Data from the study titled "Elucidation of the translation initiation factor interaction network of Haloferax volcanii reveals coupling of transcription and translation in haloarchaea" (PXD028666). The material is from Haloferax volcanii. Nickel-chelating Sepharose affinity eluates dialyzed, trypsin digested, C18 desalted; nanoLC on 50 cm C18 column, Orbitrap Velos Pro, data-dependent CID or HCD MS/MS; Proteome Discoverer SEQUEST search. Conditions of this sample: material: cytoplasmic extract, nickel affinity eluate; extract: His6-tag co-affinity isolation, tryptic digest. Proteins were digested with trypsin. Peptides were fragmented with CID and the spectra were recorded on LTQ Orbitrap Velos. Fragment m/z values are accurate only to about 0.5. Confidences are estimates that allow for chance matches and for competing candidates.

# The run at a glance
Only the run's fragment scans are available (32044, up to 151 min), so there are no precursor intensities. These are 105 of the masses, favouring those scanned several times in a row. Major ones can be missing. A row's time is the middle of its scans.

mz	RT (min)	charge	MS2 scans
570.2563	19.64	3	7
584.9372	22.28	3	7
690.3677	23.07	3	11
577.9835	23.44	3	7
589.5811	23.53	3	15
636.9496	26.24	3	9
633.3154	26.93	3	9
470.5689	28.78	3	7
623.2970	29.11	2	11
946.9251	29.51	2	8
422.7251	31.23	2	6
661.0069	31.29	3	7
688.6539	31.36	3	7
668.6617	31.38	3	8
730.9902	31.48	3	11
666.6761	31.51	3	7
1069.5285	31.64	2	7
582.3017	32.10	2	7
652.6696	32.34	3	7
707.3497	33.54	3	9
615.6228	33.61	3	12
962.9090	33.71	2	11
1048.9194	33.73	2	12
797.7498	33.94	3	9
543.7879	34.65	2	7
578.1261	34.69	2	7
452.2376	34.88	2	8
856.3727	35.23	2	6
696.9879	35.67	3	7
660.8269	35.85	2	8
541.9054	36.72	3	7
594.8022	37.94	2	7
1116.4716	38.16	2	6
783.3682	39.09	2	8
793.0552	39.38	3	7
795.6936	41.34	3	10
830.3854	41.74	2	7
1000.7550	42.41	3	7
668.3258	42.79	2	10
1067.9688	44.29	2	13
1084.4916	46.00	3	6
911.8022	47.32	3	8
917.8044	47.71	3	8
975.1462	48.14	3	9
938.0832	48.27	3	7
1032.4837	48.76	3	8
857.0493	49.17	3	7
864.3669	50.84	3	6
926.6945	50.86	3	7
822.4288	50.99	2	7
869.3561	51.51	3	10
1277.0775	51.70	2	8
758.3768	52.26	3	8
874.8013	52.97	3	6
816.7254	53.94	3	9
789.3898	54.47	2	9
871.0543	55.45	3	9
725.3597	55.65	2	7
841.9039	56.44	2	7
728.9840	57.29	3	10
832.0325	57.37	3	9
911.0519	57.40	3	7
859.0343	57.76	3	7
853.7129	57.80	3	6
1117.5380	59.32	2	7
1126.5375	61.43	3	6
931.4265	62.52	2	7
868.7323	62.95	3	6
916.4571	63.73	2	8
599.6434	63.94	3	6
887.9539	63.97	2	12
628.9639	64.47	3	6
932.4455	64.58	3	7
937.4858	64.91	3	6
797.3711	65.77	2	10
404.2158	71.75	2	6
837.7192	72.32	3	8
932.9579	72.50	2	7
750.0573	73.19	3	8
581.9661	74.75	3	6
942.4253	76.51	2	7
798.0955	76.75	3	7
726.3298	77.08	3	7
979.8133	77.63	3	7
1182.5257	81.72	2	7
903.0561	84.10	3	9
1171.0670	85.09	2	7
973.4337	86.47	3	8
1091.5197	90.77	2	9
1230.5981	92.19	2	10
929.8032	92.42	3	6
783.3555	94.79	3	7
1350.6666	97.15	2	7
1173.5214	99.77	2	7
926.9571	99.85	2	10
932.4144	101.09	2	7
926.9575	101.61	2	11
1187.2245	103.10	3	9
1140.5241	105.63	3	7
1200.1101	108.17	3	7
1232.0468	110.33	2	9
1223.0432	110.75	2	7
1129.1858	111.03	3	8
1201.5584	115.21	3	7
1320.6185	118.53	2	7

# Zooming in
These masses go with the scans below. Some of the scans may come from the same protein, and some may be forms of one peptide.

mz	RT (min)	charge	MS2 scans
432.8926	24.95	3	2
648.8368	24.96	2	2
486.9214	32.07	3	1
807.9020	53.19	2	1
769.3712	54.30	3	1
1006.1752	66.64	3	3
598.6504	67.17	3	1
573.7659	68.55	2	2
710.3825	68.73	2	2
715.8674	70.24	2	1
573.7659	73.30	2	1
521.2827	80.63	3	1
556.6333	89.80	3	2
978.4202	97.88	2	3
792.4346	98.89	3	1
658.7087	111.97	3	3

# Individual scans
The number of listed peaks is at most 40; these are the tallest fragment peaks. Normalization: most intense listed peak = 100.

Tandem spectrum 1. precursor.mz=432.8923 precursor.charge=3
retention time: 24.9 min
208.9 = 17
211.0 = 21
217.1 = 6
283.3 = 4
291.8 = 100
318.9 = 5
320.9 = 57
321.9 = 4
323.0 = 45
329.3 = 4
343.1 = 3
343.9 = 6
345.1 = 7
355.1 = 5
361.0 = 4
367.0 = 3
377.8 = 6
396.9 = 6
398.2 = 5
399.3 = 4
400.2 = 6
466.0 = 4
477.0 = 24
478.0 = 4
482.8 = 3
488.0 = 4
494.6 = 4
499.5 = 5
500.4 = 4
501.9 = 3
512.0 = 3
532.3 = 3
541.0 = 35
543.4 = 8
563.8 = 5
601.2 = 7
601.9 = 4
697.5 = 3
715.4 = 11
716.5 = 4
Fragment annotation: 217.1 [b_2], 291.8 [y_5++ or b_6-H2O++], 329.3 [y_3], 345.1 [b_3], 377.8 [y_7++], 477.0 [y_9++], 541.0 [y_10++], 543.4 [b_5], 697.5 [y_6], 715.4 [b_7], 716.5 [b_7 iso1]
Best candidate: SEQVVGDPRPGR
Estimated confidence: 0.99
Protein: Ribonuclease Z (rnz, D4GZ88)

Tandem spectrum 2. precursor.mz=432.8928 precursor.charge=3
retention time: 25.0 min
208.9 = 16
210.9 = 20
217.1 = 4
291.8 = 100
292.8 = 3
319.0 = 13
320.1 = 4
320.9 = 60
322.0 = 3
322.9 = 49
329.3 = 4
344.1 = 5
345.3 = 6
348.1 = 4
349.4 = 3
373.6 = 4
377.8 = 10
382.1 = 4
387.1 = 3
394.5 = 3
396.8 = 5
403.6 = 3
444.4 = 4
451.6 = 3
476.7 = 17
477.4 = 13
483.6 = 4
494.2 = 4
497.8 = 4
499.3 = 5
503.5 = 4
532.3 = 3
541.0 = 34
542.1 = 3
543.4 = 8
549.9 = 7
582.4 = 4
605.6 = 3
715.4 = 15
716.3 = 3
Same precursor as scan 1 and at about the same time. The peaks in common include that scan's b_2, b_3, b_5, b_7, y_3, y_7++, y_9++ and y_10++.
Fragment annotation: 217.1 [b_2], 291.8 [y_5++ or b_6-H2O++], 329.3 [y_3], 345.3 [b_3], 377.8 [y_7++], 444.4 [b_4], 476.7 [y_9++], 541.0 [y_10++], 543.4 [b_5], 715.4 [b_7], 716.3 [b_7 iso1]
Best candidate: SEQVVGDPRPGR
Estimated confidence: 0.99
Protein: Ribonuclease Z (rnz, D4GZ88)

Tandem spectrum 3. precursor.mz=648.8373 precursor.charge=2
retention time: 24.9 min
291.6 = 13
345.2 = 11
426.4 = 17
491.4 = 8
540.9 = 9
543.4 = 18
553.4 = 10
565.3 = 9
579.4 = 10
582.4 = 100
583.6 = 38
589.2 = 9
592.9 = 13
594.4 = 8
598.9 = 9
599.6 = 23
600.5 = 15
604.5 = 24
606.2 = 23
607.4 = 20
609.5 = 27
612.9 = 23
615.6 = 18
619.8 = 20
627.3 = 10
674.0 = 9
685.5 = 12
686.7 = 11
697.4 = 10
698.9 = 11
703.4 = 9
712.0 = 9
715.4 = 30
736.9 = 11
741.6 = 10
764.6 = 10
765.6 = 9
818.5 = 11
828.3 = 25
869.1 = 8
The same neutral mass as scan 2, at another charge and at about the same time. The peaks in common include that scan's b_3, b_5, b_7 and y_10++.
Fragment annotation: 345.2 [b_3], 426.4 [b_4-H2O], 540.9 [y_10++], 543.4 [b_5], 582.4 [y_5], 583.6 [y_5 iso1], 697.4 [y_6 or b_7-H2O], 715.4 [b_7]
Best candidate: SEQVVGDPRPGR
Estimated confidence: 0.90
Protein: Ribonuclease Z (rnz, D4GZ88)

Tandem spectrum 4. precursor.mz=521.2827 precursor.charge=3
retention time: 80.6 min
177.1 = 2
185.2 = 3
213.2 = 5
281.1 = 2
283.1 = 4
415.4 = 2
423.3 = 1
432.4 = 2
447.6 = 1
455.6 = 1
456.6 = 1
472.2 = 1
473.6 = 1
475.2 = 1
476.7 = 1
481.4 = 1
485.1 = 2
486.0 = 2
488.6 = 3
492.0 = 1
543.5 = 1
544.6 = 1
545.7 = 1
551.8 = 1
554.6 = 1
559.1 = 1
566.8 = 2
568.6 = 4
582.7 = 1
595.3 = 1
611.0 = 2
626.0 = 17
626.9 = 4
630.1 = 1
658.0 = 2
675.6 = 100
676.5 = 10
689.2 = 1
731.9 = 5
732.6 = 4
Fragment annotation: 185.2 [a_2], 213.2 [b_2], 488.6 [y_13+++], 568.6 [y_10++], 626.0 [y_11++], 675.6 [y_12++], 731.9 [y_13++]
Best candidate: VLVDDFGREVTGVR
Estimated confidence: 0.90
Protein: Probable GTP 3',8-cyclase (moaA, A0A8T5CAR8)

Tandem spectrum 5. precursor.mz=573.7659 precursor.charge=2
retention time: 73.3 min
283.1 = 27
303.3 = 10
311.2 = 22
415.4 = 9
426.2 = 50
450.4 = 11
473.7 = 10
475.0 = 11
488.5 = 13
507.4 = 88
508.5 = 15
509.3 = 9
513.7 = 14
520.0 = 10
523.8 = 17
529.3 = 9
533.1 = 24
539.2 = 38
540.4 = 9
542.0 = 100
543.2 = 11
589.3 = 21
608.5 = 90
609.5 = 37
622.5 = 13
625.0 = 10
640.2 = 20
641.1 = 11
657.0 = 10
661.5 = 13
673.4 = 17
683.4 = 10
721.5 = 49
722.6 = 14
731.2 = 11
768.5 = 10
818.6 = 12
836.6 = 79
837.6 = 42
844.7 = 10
Fragment annotation: 283.1 [a_2], 303.3 [y_2], 311.2 [b_2], 426.2 [b_3], 450.4 [y_3], 507.4 [y_4], 508.5 [y_4 iso1], 539.2 [b_4], 608.5 [y_5], 609.5 [y_5 iso1], 622.5 [b_5-H2O], 640.2 [b_5], 721.5 [y_6], 722.6 [y_6 iso1], 836.6 [y_7], 837.6 [y_7 iso1]
Best candidate: M(ox)YDLTGFQR
Estimated confidence: 0.99
Protein: Helix-turn-helix transcriptional regulator (FQA18_07410, A0A558GBW2)

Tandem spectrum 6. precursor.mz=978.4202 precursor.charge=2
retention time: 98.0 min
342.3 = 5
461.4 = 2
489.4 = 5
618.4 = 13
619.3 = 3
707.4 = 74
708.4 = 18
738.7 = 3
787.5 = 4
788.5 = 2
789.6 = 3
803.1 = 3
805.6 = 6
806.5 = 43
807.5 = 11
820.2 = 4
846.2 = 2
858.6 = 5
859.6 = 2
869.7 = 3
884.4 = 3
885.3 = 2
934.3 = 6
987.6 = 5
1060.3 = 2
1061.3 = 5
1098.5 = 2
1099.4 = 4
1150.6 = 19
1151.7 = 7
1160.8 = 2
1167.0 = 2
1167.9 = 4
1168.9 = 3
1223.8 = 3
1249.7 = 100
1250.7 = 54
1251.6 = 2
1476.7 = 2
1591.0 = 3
Fragment annotation: 707.4 [y_6], 708.4 [y_6 iso1], 787.5 [b_6], 789.6 [y_7-NH3], 806.5 [y_7], 807.5 [y_7 iso1], 858.6 [b_7], 859.6 [b_7 iso1], 869.7 [b_14++], 987.6 [b_8], 1098.5 [y_9], 1150.6 [b_9], 1249.7 [b_10], 1250.7 [b_10 iso1]
Best candidate: ARDEWEAEYVPEDFEA
Estimated confidence: 0.99
Protein: Helix-turn-helix transcriptional regulator (FQA18_07410, A0A558GBW2)

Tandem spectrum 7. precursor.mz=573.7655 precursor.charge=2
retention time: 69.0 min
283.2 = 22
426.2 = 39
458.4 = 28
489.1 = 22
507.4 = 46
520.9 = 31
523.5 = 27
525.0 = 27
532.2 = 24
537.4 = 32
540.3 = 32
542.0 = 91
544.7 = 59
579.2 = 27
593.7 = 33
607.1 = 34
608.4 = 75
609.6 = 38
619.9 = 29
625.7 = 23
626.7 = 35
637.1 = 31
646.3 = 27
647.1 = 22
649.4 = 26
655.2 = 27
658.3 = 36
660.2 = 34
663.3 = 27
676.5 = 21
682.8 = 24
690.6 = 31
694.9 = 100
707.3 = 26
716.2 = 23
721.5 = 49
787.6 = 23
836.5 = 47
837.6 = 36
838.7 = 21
Same precursor as scan 5, but 4 min earlier. Recurring here: that scan's b_3, y_4, y_5, y_6 and y_7.
Fragment annotation: 283.2 [a_2], 426.2 [b_3], 507.4 [y_4], 608.4 [y_5], 721.5 [y_6], 836.5 [y_7]
Best candidate: M(ox)YDLTGFQR
Estimated confidence: 0.99
Protein: Helix-turn-helix transcriptional regulator (FQA18_07410, A0A558GBW2)

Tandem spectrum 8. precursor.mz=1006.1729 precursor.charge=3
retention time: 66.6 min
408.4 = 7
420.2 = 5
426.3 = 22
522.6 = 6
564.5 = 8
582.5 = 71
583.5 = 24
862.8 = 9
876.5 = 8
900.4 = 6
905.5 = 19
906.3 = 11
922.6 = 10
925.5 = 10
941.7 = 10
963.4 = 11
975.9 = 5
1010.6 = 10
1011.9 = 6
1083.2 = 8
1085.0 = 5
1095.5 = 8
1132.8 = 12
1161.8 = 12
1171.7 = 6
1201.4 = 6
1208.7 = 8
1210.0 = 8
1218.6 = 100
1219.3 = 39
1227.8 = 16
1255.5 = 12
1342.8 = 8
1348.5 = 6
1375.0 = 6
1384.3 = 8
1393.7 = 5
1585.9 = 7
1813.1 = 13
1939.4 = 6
Fragment annotation: 426.3 [b_8++], 564.5 [y_5-H2O], 582.5 [y_5], 583.5 [y_5 iso1], 876.5 [y_16++], 1208.7 [b_11], 1210.0 [y_11 or b_23-NH3++], 1255.5 [y_23++], 1348.5 [y_25++], 1375.0 [y_26-H2O++]
Best candidate: LHAGEDVELEDGTVVRSEQVVGDPRPGR
Estimated confidence: 0.90
Protein: Ribonuclease Z (rnz, D4GZ88)

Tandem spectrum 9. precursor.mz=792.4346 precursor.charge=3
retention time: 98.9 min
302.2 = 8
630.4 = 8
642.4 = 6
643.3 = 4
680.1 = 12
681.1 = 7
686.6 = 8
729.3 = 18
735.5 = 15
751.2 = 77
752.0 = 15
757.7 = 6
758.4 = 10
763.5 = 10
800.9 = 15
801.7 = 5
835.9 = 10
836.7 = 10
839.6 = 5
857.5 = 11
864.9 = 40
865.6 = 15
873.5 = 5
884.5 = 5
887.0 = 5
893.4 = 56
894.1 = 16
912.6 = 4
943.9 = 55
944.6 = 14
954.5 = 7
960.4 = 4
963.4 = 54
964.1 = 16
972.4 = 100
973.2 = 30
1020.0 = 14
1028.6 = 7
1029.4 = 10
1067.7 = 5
Fragment annotation: 302.2 [b_3-H2O], 630.4 [y_5-H2O or b_7-H2O], 735.5 [y_22+++], 751.2 [y_14++], 758.4 [b_9-H2O], 800.9 [y_15++], 835.9 [y_16++], 857.5 [b_10-H2O], 864.9 [y_17++ or b_19++], 893.4 [y_18++], 943.9 [y_19++], 944.6 [a_11], 954.5 [b_11-H2O], 972.4 [b_11 or y_20++], 1028.6 [y_21++]
Best candidate: ATFLGTGGAVPTTARAPSAFLVNR
Estimated confidence: 0.90
Protein: Ribonuclease Z (rnz, D4GZ88)

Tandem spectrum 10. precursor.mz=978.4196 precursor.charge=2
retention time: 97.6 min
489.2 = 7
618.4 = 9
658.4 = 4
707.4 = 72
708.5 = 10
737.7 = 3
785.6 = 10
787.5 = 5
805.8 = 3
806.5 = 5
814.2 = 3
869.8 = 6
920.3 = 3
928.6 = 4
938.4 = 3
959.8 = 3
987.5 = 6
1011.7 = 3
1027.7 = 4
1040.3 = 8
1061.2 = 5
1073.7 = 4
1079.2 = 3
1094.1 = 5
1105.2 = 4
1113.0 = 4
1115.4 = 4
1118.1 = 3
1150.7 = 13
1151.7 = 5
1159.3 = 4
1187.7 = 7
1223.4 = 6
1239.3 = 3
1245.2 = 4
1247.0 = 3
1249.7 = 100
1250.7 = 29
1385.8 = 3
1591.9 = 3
Same precursor as scan 6 and at about the same time. The peaks in common include that scan's b_6, b_8, b_9, b_10, y_6 and y_7.
Fragment annotation: 658.4 [b_5], 707.4 [y_6], 708.5 [y_6 iso1], 787.5 [b_6], 806.5 [y_7], 987.5 [b_8], 1150.7 [b_9], 1249.7 [b_10], 1250.7 [b_10 iso1]
Best candidate: ARDEWEAEYVPEDFEA
Estimated confidence: 0.90
Protein: Helix-turn-helix transcriptional regulator (FQA18_07410, A0A558GBW2)

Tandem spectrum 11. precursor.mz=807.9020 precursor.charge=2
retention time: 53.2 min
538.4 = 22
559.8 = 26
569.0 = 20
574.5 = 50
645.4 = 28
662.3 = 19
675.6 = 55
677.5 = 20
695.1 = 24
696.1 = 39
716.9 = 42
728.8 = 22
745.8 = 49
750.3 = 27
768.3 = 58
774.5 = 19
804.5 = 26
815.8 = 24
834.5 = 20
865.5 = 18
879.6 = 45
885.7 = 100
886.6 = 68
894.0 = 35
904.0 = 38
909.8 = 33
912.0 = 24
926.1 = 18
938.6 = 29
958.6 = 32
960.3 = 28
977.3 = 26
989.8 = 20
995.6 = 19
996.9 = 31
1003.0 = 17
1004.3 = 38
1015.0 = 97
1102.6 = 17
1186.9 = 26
Fragment annotation: 574.5 [y_5], 675.6 [y_6], 885.7 [y_8], 886.6 [y_8 iso1], 1015.0 [y_9], 1186.9 [y_11]
Best candidate: VTNNGDEPLTNIEAK
Estimated confidence: 0.90
Protein: COG1361 S-layer family protein (JK351_09060, A0A8T5CPB4)

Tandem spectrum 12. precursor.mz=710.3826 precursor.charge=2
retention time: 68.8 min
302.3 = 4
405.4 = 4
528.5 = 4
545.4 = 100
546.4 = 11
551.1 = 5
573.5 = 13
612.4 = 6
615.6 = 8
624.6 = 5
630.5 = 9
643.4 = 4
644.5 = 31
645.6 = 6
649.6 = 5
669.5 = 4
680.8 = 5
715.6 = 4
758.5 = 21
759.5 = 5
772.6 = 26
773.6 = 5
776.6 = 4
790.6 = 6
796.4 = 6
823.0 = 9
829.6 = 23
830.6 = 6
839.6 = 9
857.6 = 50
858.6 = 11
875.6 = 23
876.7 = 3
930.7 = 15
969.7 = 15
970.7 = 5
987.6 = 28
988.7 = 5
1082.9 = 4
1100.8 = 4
Fragment annotation: 302.3 [b_3-H2O], 405.4 [a_4], 545.4 [y_5], 546.4 [y_5 iso1], 551.1 [y_12++], 573.5 [b_6-H2O], 615.6 [y_13-H2O++], 624.6 [y_13++], 630.5 [b_7-H2O], 644.5 [y_6], 645.6 [y_6 iso1], 715.6 [y_7], 758.5 [b_9-H2O], 772.6 [y_8], 773.6 [y_8 iso1], 776.6 [b_9], 829.6 [y_9], 830.6 [y_9 iso1], 857.6 [b_10-H2O], 858.6 [b_10-H2O iso1], 875.6 [b_10], 876.7 [b_10 iso1], 930.7 [y_10], 969.7 [y_11-H2O], 970.7 [y_11-H2O iso1], 987.6 [y_11], 988.7 [y_11 iso1], 1082.9 [y_12-H2O], 1100.8 [y_12]
Best candidate: ATFLGTGGAVPTTAR
Estimated confidence: 0.99
Protein: Ribonuclease Z (rnz, D4GZ88)

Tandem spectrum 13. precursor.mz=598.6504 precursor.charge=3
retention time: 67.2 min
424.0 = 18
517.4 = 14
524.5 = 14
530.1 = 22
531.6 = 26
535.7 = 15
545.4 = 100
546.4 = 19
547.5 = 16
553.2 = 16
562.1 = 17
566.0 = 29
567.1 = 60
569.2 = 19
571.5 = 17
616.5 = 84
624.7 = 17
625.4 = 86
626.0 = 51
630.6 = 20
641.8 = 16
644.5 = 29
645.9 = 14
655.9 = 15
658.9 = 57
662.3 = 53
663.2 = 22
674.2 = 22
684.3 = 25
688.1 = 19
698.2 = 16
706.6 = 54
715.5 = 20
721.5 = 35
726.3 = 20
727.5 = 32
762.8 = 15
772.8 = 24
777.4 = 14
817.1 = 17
Against scan 12, the neutral mass is about 374.18 Da heavier. Shared peaks include that scan's y_5, y_6, y_7 and y_13++.
Fragment annotation: 545.4 [y_5], 546.4 [y_5 iso1], 567.1 [b_12-H2O++], 624.7 [y_13++], 625.4 [b_13++], 644.5 [y_6], 674.2 [b_14++], 715.5 [y_7]
Best candidate: SMRATFLGTGGAVPTTAR
Estimated confidence: 0.90
Protein: Ribonuclease Z (rnz, D4GZ88)

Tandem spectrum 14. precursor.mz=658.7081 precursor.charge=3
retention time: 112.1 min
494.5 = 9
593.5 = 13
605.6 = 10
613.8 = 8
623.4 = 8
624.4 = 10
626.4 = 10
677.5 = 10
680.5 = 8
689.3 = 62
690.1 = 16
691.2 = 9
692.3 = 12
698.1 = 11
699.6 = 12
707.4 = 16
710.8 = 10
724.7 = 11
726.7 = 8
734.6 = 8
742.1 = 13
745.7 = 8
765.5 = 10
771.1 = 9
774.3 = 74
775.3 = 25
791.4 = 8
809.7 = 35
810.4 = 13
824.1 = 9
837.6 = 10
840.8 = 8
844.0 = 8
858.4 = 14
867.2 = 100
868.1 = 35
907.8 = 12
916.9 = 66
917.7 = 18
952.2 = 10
Fragment annotation: 494.5 [y_4], 593.5 [y_5], 689.3 [y_12++], 699.6 [b_8], 724.7 [y_6], 745.7 [y_13++], 774.3 [y_14++], 809.7 [y_15++], 867.2 [y_16++], 916.9 [y_17++], 952.2 [y_18++]
Best candidate: AAVDAGLTPVKLNMVVFTK
Estimated confidence: 0.99
Protein: Probable GTP 3',8-cyclase (moaA, A0A8T5CAR8)

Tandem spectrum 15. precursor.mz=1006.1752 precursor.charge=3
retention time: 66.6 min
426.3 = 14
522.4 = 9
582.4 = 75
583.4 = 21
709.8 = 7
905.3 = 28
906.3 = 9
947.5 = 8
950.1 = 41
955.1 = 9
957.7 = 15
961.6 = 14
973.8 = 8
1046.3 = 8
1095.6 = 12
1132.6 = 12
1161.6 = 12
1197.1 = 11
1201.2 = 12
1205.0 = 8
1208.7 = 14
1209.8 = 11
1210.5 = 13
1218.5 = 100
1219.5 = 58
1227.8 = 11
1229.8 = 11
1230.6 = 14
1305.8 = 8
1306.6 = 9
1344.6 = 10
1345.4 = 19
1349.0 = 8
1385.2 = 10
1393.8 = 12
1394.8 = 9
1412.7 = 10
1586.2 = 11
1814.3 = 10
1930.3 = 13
The same precursor as scan 8 and at about the same time. Recurring here: that scan's b_8++, b_11 and y_5.
Fragment annotation: 426.3 [b_8++], 582.4 [y_5], 583.4 [y_5 iso1], 905.3 [y_17++], 1132.6 [b_21++], 1208.7 [b_11], 1218.5 [b_23++], 1344.6 [b_25++]
Best candidate: LHAGEDVELEDGTVVRSEQVVGDPRPGR
Estimated confidence: 0.60
Other candidates: something unlisted (confidence 0.40)
Protein: Ribonuclease Z (rnz, D4GZ88), if the peptide is right

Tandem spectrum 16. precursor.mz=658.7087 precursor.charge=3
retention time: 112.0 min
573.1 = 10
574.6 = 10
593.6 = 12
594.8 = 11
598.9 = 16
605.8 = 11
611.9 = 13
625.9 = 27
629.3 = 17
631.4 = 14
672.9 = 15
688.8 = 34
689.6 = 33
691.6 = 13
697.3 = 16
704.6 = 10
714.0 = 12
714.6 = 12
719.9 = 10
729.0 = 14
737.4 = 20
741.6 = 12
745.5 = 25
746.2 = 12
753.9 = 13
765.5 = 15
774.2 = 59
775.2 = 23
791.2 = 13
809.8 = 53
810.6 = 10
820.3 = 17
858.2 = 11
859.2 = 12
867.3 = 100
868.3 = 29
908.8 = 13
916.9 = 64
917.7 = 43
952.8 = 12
Same precursor as scan 14 and at about the same time. Shared peaks include scan 14's y_12++, y_13++, y_14++, y_15++, y_16++ and y_17++.
Fragment annotation: 625.9 [b_13++], 688.8 [y_12++], 691.6 [b_14++], 745.5 [y_13++], 774.2 [y_14++], 809.8 [y_15++], 867.3 [y_16++], 916.9 [y_17++]
Best candidate: AAVDAGLTPVKLNMVVFTK
Estimated confidence: 0.90
Protein: Probable GTP 3',8-cyclase (moaA, A0A8T5CAR8)

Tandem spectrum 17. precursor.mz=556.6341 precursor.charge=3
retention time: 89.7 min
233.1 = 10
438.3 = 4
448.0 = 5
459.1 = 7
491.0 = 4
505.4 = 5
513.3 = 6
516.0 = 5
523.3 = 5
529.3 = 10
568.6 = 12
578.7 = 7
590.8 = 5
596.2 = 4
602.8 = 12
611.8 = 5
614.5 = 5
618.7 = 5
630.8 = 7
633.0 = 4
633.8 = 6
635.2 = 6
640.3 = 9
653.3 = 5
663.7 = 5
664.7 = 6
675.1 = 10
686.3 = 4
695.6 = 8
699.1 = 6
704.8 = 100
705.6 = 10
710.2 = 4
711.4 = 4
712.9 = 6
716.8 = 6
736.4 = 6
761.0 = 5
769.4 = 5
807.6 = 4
Fragment annotation: 233.1 [a_2], 640.3 [y_11++], 695.6 [y_12-H2O++], 704.8 [y_12++], 761.0 [y_13++]
Best candidate: FLEVVEEYGVEKVK
Estimated confidence: 0.90
Protein: Probable GTP 3',8-cyclase (moaA, A0A8T5CAR8)

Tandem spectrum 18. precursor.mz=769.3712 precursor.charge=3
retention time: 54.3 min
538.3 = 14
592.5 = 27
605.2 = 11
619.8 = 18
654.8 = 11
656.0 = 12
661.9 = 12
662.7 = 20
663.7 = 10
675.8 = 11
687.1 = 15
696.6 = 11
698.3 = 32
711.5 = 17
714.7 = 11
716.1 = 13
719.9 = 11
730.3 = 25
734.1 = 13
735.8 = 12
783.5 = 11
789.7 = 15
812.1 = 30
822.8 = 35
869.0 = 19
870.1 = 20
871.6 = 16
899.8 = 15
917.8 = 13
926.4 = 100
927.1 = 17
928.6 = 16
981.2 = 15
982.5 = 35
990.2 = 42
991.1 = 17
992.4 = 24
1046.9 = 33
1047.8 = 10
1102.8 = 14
Fragment annotation: 662.7 [y_11++], 698.3 [y_18+++], 783.5 [y_13++], 812.1 [y_14++], 869.0 [y_15++], 926.4 [y_16++], 990.2 [y_17++], 1046.9 [y_18++]
Best candidate: LTLQNNGEIDQSGPERYESR
Estimated confidence: 0.90
Protein: COG1361 S-layer family protein (JK351_09060, A0A8T5CPB4)

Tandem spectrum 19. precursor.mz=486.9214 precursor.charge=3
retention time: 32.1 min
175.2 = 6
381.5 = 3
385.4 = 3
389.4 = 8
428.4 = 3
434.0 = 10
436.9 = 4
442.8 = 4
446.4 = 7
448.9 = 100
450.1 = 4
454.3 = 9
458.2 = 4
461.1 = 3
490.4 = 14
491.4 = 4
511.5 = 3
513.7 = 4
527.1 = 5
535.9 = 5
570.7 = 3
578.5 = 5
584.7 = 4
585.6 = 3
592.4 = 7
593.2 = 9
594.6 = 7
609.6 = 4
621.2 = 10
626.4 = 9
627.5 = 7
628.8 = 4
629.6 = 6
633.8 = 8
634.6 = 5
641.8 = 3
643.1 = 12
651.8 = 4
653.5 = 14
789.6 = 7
Fragment annotation: 175.2 [y_1], 389.4 [y_3], 428.4 [b_3], 448.9 [y_10+++], 490.4 [y_4], 491.4 [y_4 iso1], 535.9 [b_8++], 592.4 [b_9++], 594.6 [y_9++], 626.4 [b_5-NH3], 633.8 [b_10-H2O++], 643.1 [b_10++], 653.5 [y_5]
Best candidate: DRRTNYYTLTR
Estimated confidence: 0.95
Protein: Helix-turn-helix transcriptional regulator (FQA18_07410, A0A558GBW2)

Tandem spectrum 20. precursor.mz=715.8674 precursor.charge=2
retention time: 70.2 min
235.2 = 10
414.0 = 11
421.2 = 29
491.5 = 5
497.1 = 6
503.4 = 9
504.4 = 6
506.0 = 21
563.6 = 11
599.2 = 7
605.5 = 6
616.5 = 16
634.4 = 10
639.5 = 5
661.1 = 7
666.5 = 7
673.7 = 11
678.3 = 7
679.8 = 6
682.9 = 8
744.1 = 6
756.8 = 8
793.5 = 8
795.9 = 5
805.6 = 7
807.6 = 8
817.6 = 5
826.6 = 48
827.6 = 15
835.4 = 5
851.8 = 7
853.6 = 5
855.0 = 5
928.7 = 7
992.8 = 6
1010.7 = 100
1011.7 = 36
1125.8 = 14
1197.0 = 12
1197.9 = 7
Fragment annotation: 235.2 [b_2], 414.0 [y_7++], 421.2 [b_4], 497.1 [y_9-H2O++], 503.4 [y_4], 506.0 [y_9++], 563.6 [y_10++], 605.5 [b_6], 616.5 [y_5], 634.4 [y_12++], 826.6 [y_7], 827.6 [y_7 iso1], 928.7 [b_9], 992.8 [y_9-H2O], 1010.7 [y_9], 1011.7 [y_9 iso1], 1125.8 [y_10], 1197.0 [y_11], 1197.9 [y_11 iso1]
Best candidate: YAADPSPLLEQAR
Estimated confidence: 0.99
Protein: Ribonuclease Z (rnz, D4GZ88)

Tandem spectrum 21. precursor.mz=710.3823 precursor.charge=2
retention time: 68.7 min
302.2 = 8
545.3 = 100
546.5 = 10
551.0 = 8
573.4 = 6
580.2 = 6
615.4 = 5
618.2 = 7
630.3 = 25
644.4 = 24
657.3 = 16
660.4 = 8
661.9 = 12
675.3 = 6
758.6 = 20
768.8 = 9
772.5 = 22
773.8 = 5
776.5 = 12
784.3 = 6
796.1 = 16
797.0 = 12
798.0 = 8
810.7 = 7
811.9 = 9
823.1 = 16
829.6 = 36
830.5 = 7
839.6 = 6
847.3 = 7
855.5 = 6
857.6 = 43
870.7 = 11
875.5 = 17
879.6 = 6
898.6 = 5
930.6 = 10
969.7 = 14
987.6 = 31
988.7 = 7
The same precursor as scan 12 and at about the same time. The peaks in common include scan 12's b_10, y_5, y_6, y_8, y_9, y_10, y_11 and y_12++.
Fragment annotation: 302.2 [b_3-H2O], 545.3 [y_5], 546.5 [y_5 iso1], 551.0 [y_12++], 573.4 [b_6-H2O], 615.4 [y_13-H2O++], 644.4 [y_6], 772.5 [y_8], 776.5 [b_9], 829.6 [y_9], 830.5 [y_9 iso1], 857.6 [b_10-H2O], 875.5 [b_10], 930.6 [y_10], 987.6 [y_11], 988.7 [y_11 iso1]
Best candidate: ATFLGTGGAVPTTAR
Estimated confidence: 0.99
Protein: Ribonuclease Z (rnz, D4GZ88)

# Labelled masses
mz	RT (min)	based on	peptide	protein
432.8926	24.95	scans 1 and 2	SEQVVGDPRPGR	rnz
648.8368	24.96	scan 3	SEQVVGDPRPGR	rnz
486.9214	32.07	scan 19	DRRTNYYTLTR	Helix-turn-helix transcriptional regulator (A0A558GBW2)
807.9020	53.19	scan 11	VTNNGDEPLTNIEAK	COG1361 S-layer family protein (A0A8T5CPB4)
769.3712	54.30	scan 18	LTLQNNGEIDQSGPERYESR	COG1361 S-layer family protein (A0A8T5CPB4)
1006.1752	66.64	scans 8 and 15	LHAGEDVELEDGTVVRSEQVVGDPRPGR	rnz
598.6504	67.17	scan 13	SMRATFLGTGGAVPTTAR	rnz
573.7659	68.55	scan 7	M(ox)YDLTGFQR	Helix-turn-helix transcriptional regulator (A0A558GBW2)
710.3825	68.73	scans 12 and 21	ATFLGTGGAVPTTAR	rnz
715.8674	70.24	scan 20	YAADPSPLLEQAR	rnz
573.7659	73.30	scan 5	M(ox)YDLTGFQR	Helix-turn-helix transcriptional regulator (A0A558GBW2)
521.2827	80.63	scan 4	VLVDDFGREVTGVR	moaA
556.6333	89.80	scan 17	FLEVVEEYGVEKVK	moaA
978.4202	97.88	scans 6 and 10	ARDEWEAEYVPEDFEA	Helix-turn-helix transcriptional regulator (A0A558GBW2)
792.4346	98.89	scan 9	ATFLGTGGAVPTTARAPSAFLVNR	rnz
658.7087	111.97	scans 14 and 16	AAVDAGLTPVKLNMVVFTK	moaA

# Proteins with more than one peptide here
- Scans 1, 2, 3, 8, 9, 12, 13, 20 and 21: 6 peptides of Ribonuclease Z (rnz, D4GZ88). These scans cover residues 2-28, 176-203 and 273-285 of its 317 residues. Scan 15 may belong here too.
- Scans 4, 14, 16 and 17: 3 peptides of Probable GTP 3',8-cyclase (moaA, A0A8T5CAR8). These scans cover residues 2-15, 56-69 and 148-166 of its 320 residues.
- Scans 5, 6, 7, 10 and 19: 3 peptides of Helix-turn-helix transcriptional regulator (FQA18_07410, A0A558GBW2). These scans cover residues 1-9, 62-72 and 80-95 of its 95 residues.
- Scans 11 and 18: 2 peptides of COG1361 S-layer family protein (JK351_09060, A0A8T5CPB4). These scans cover residues 26-45 and 390-404 of its 508 residues.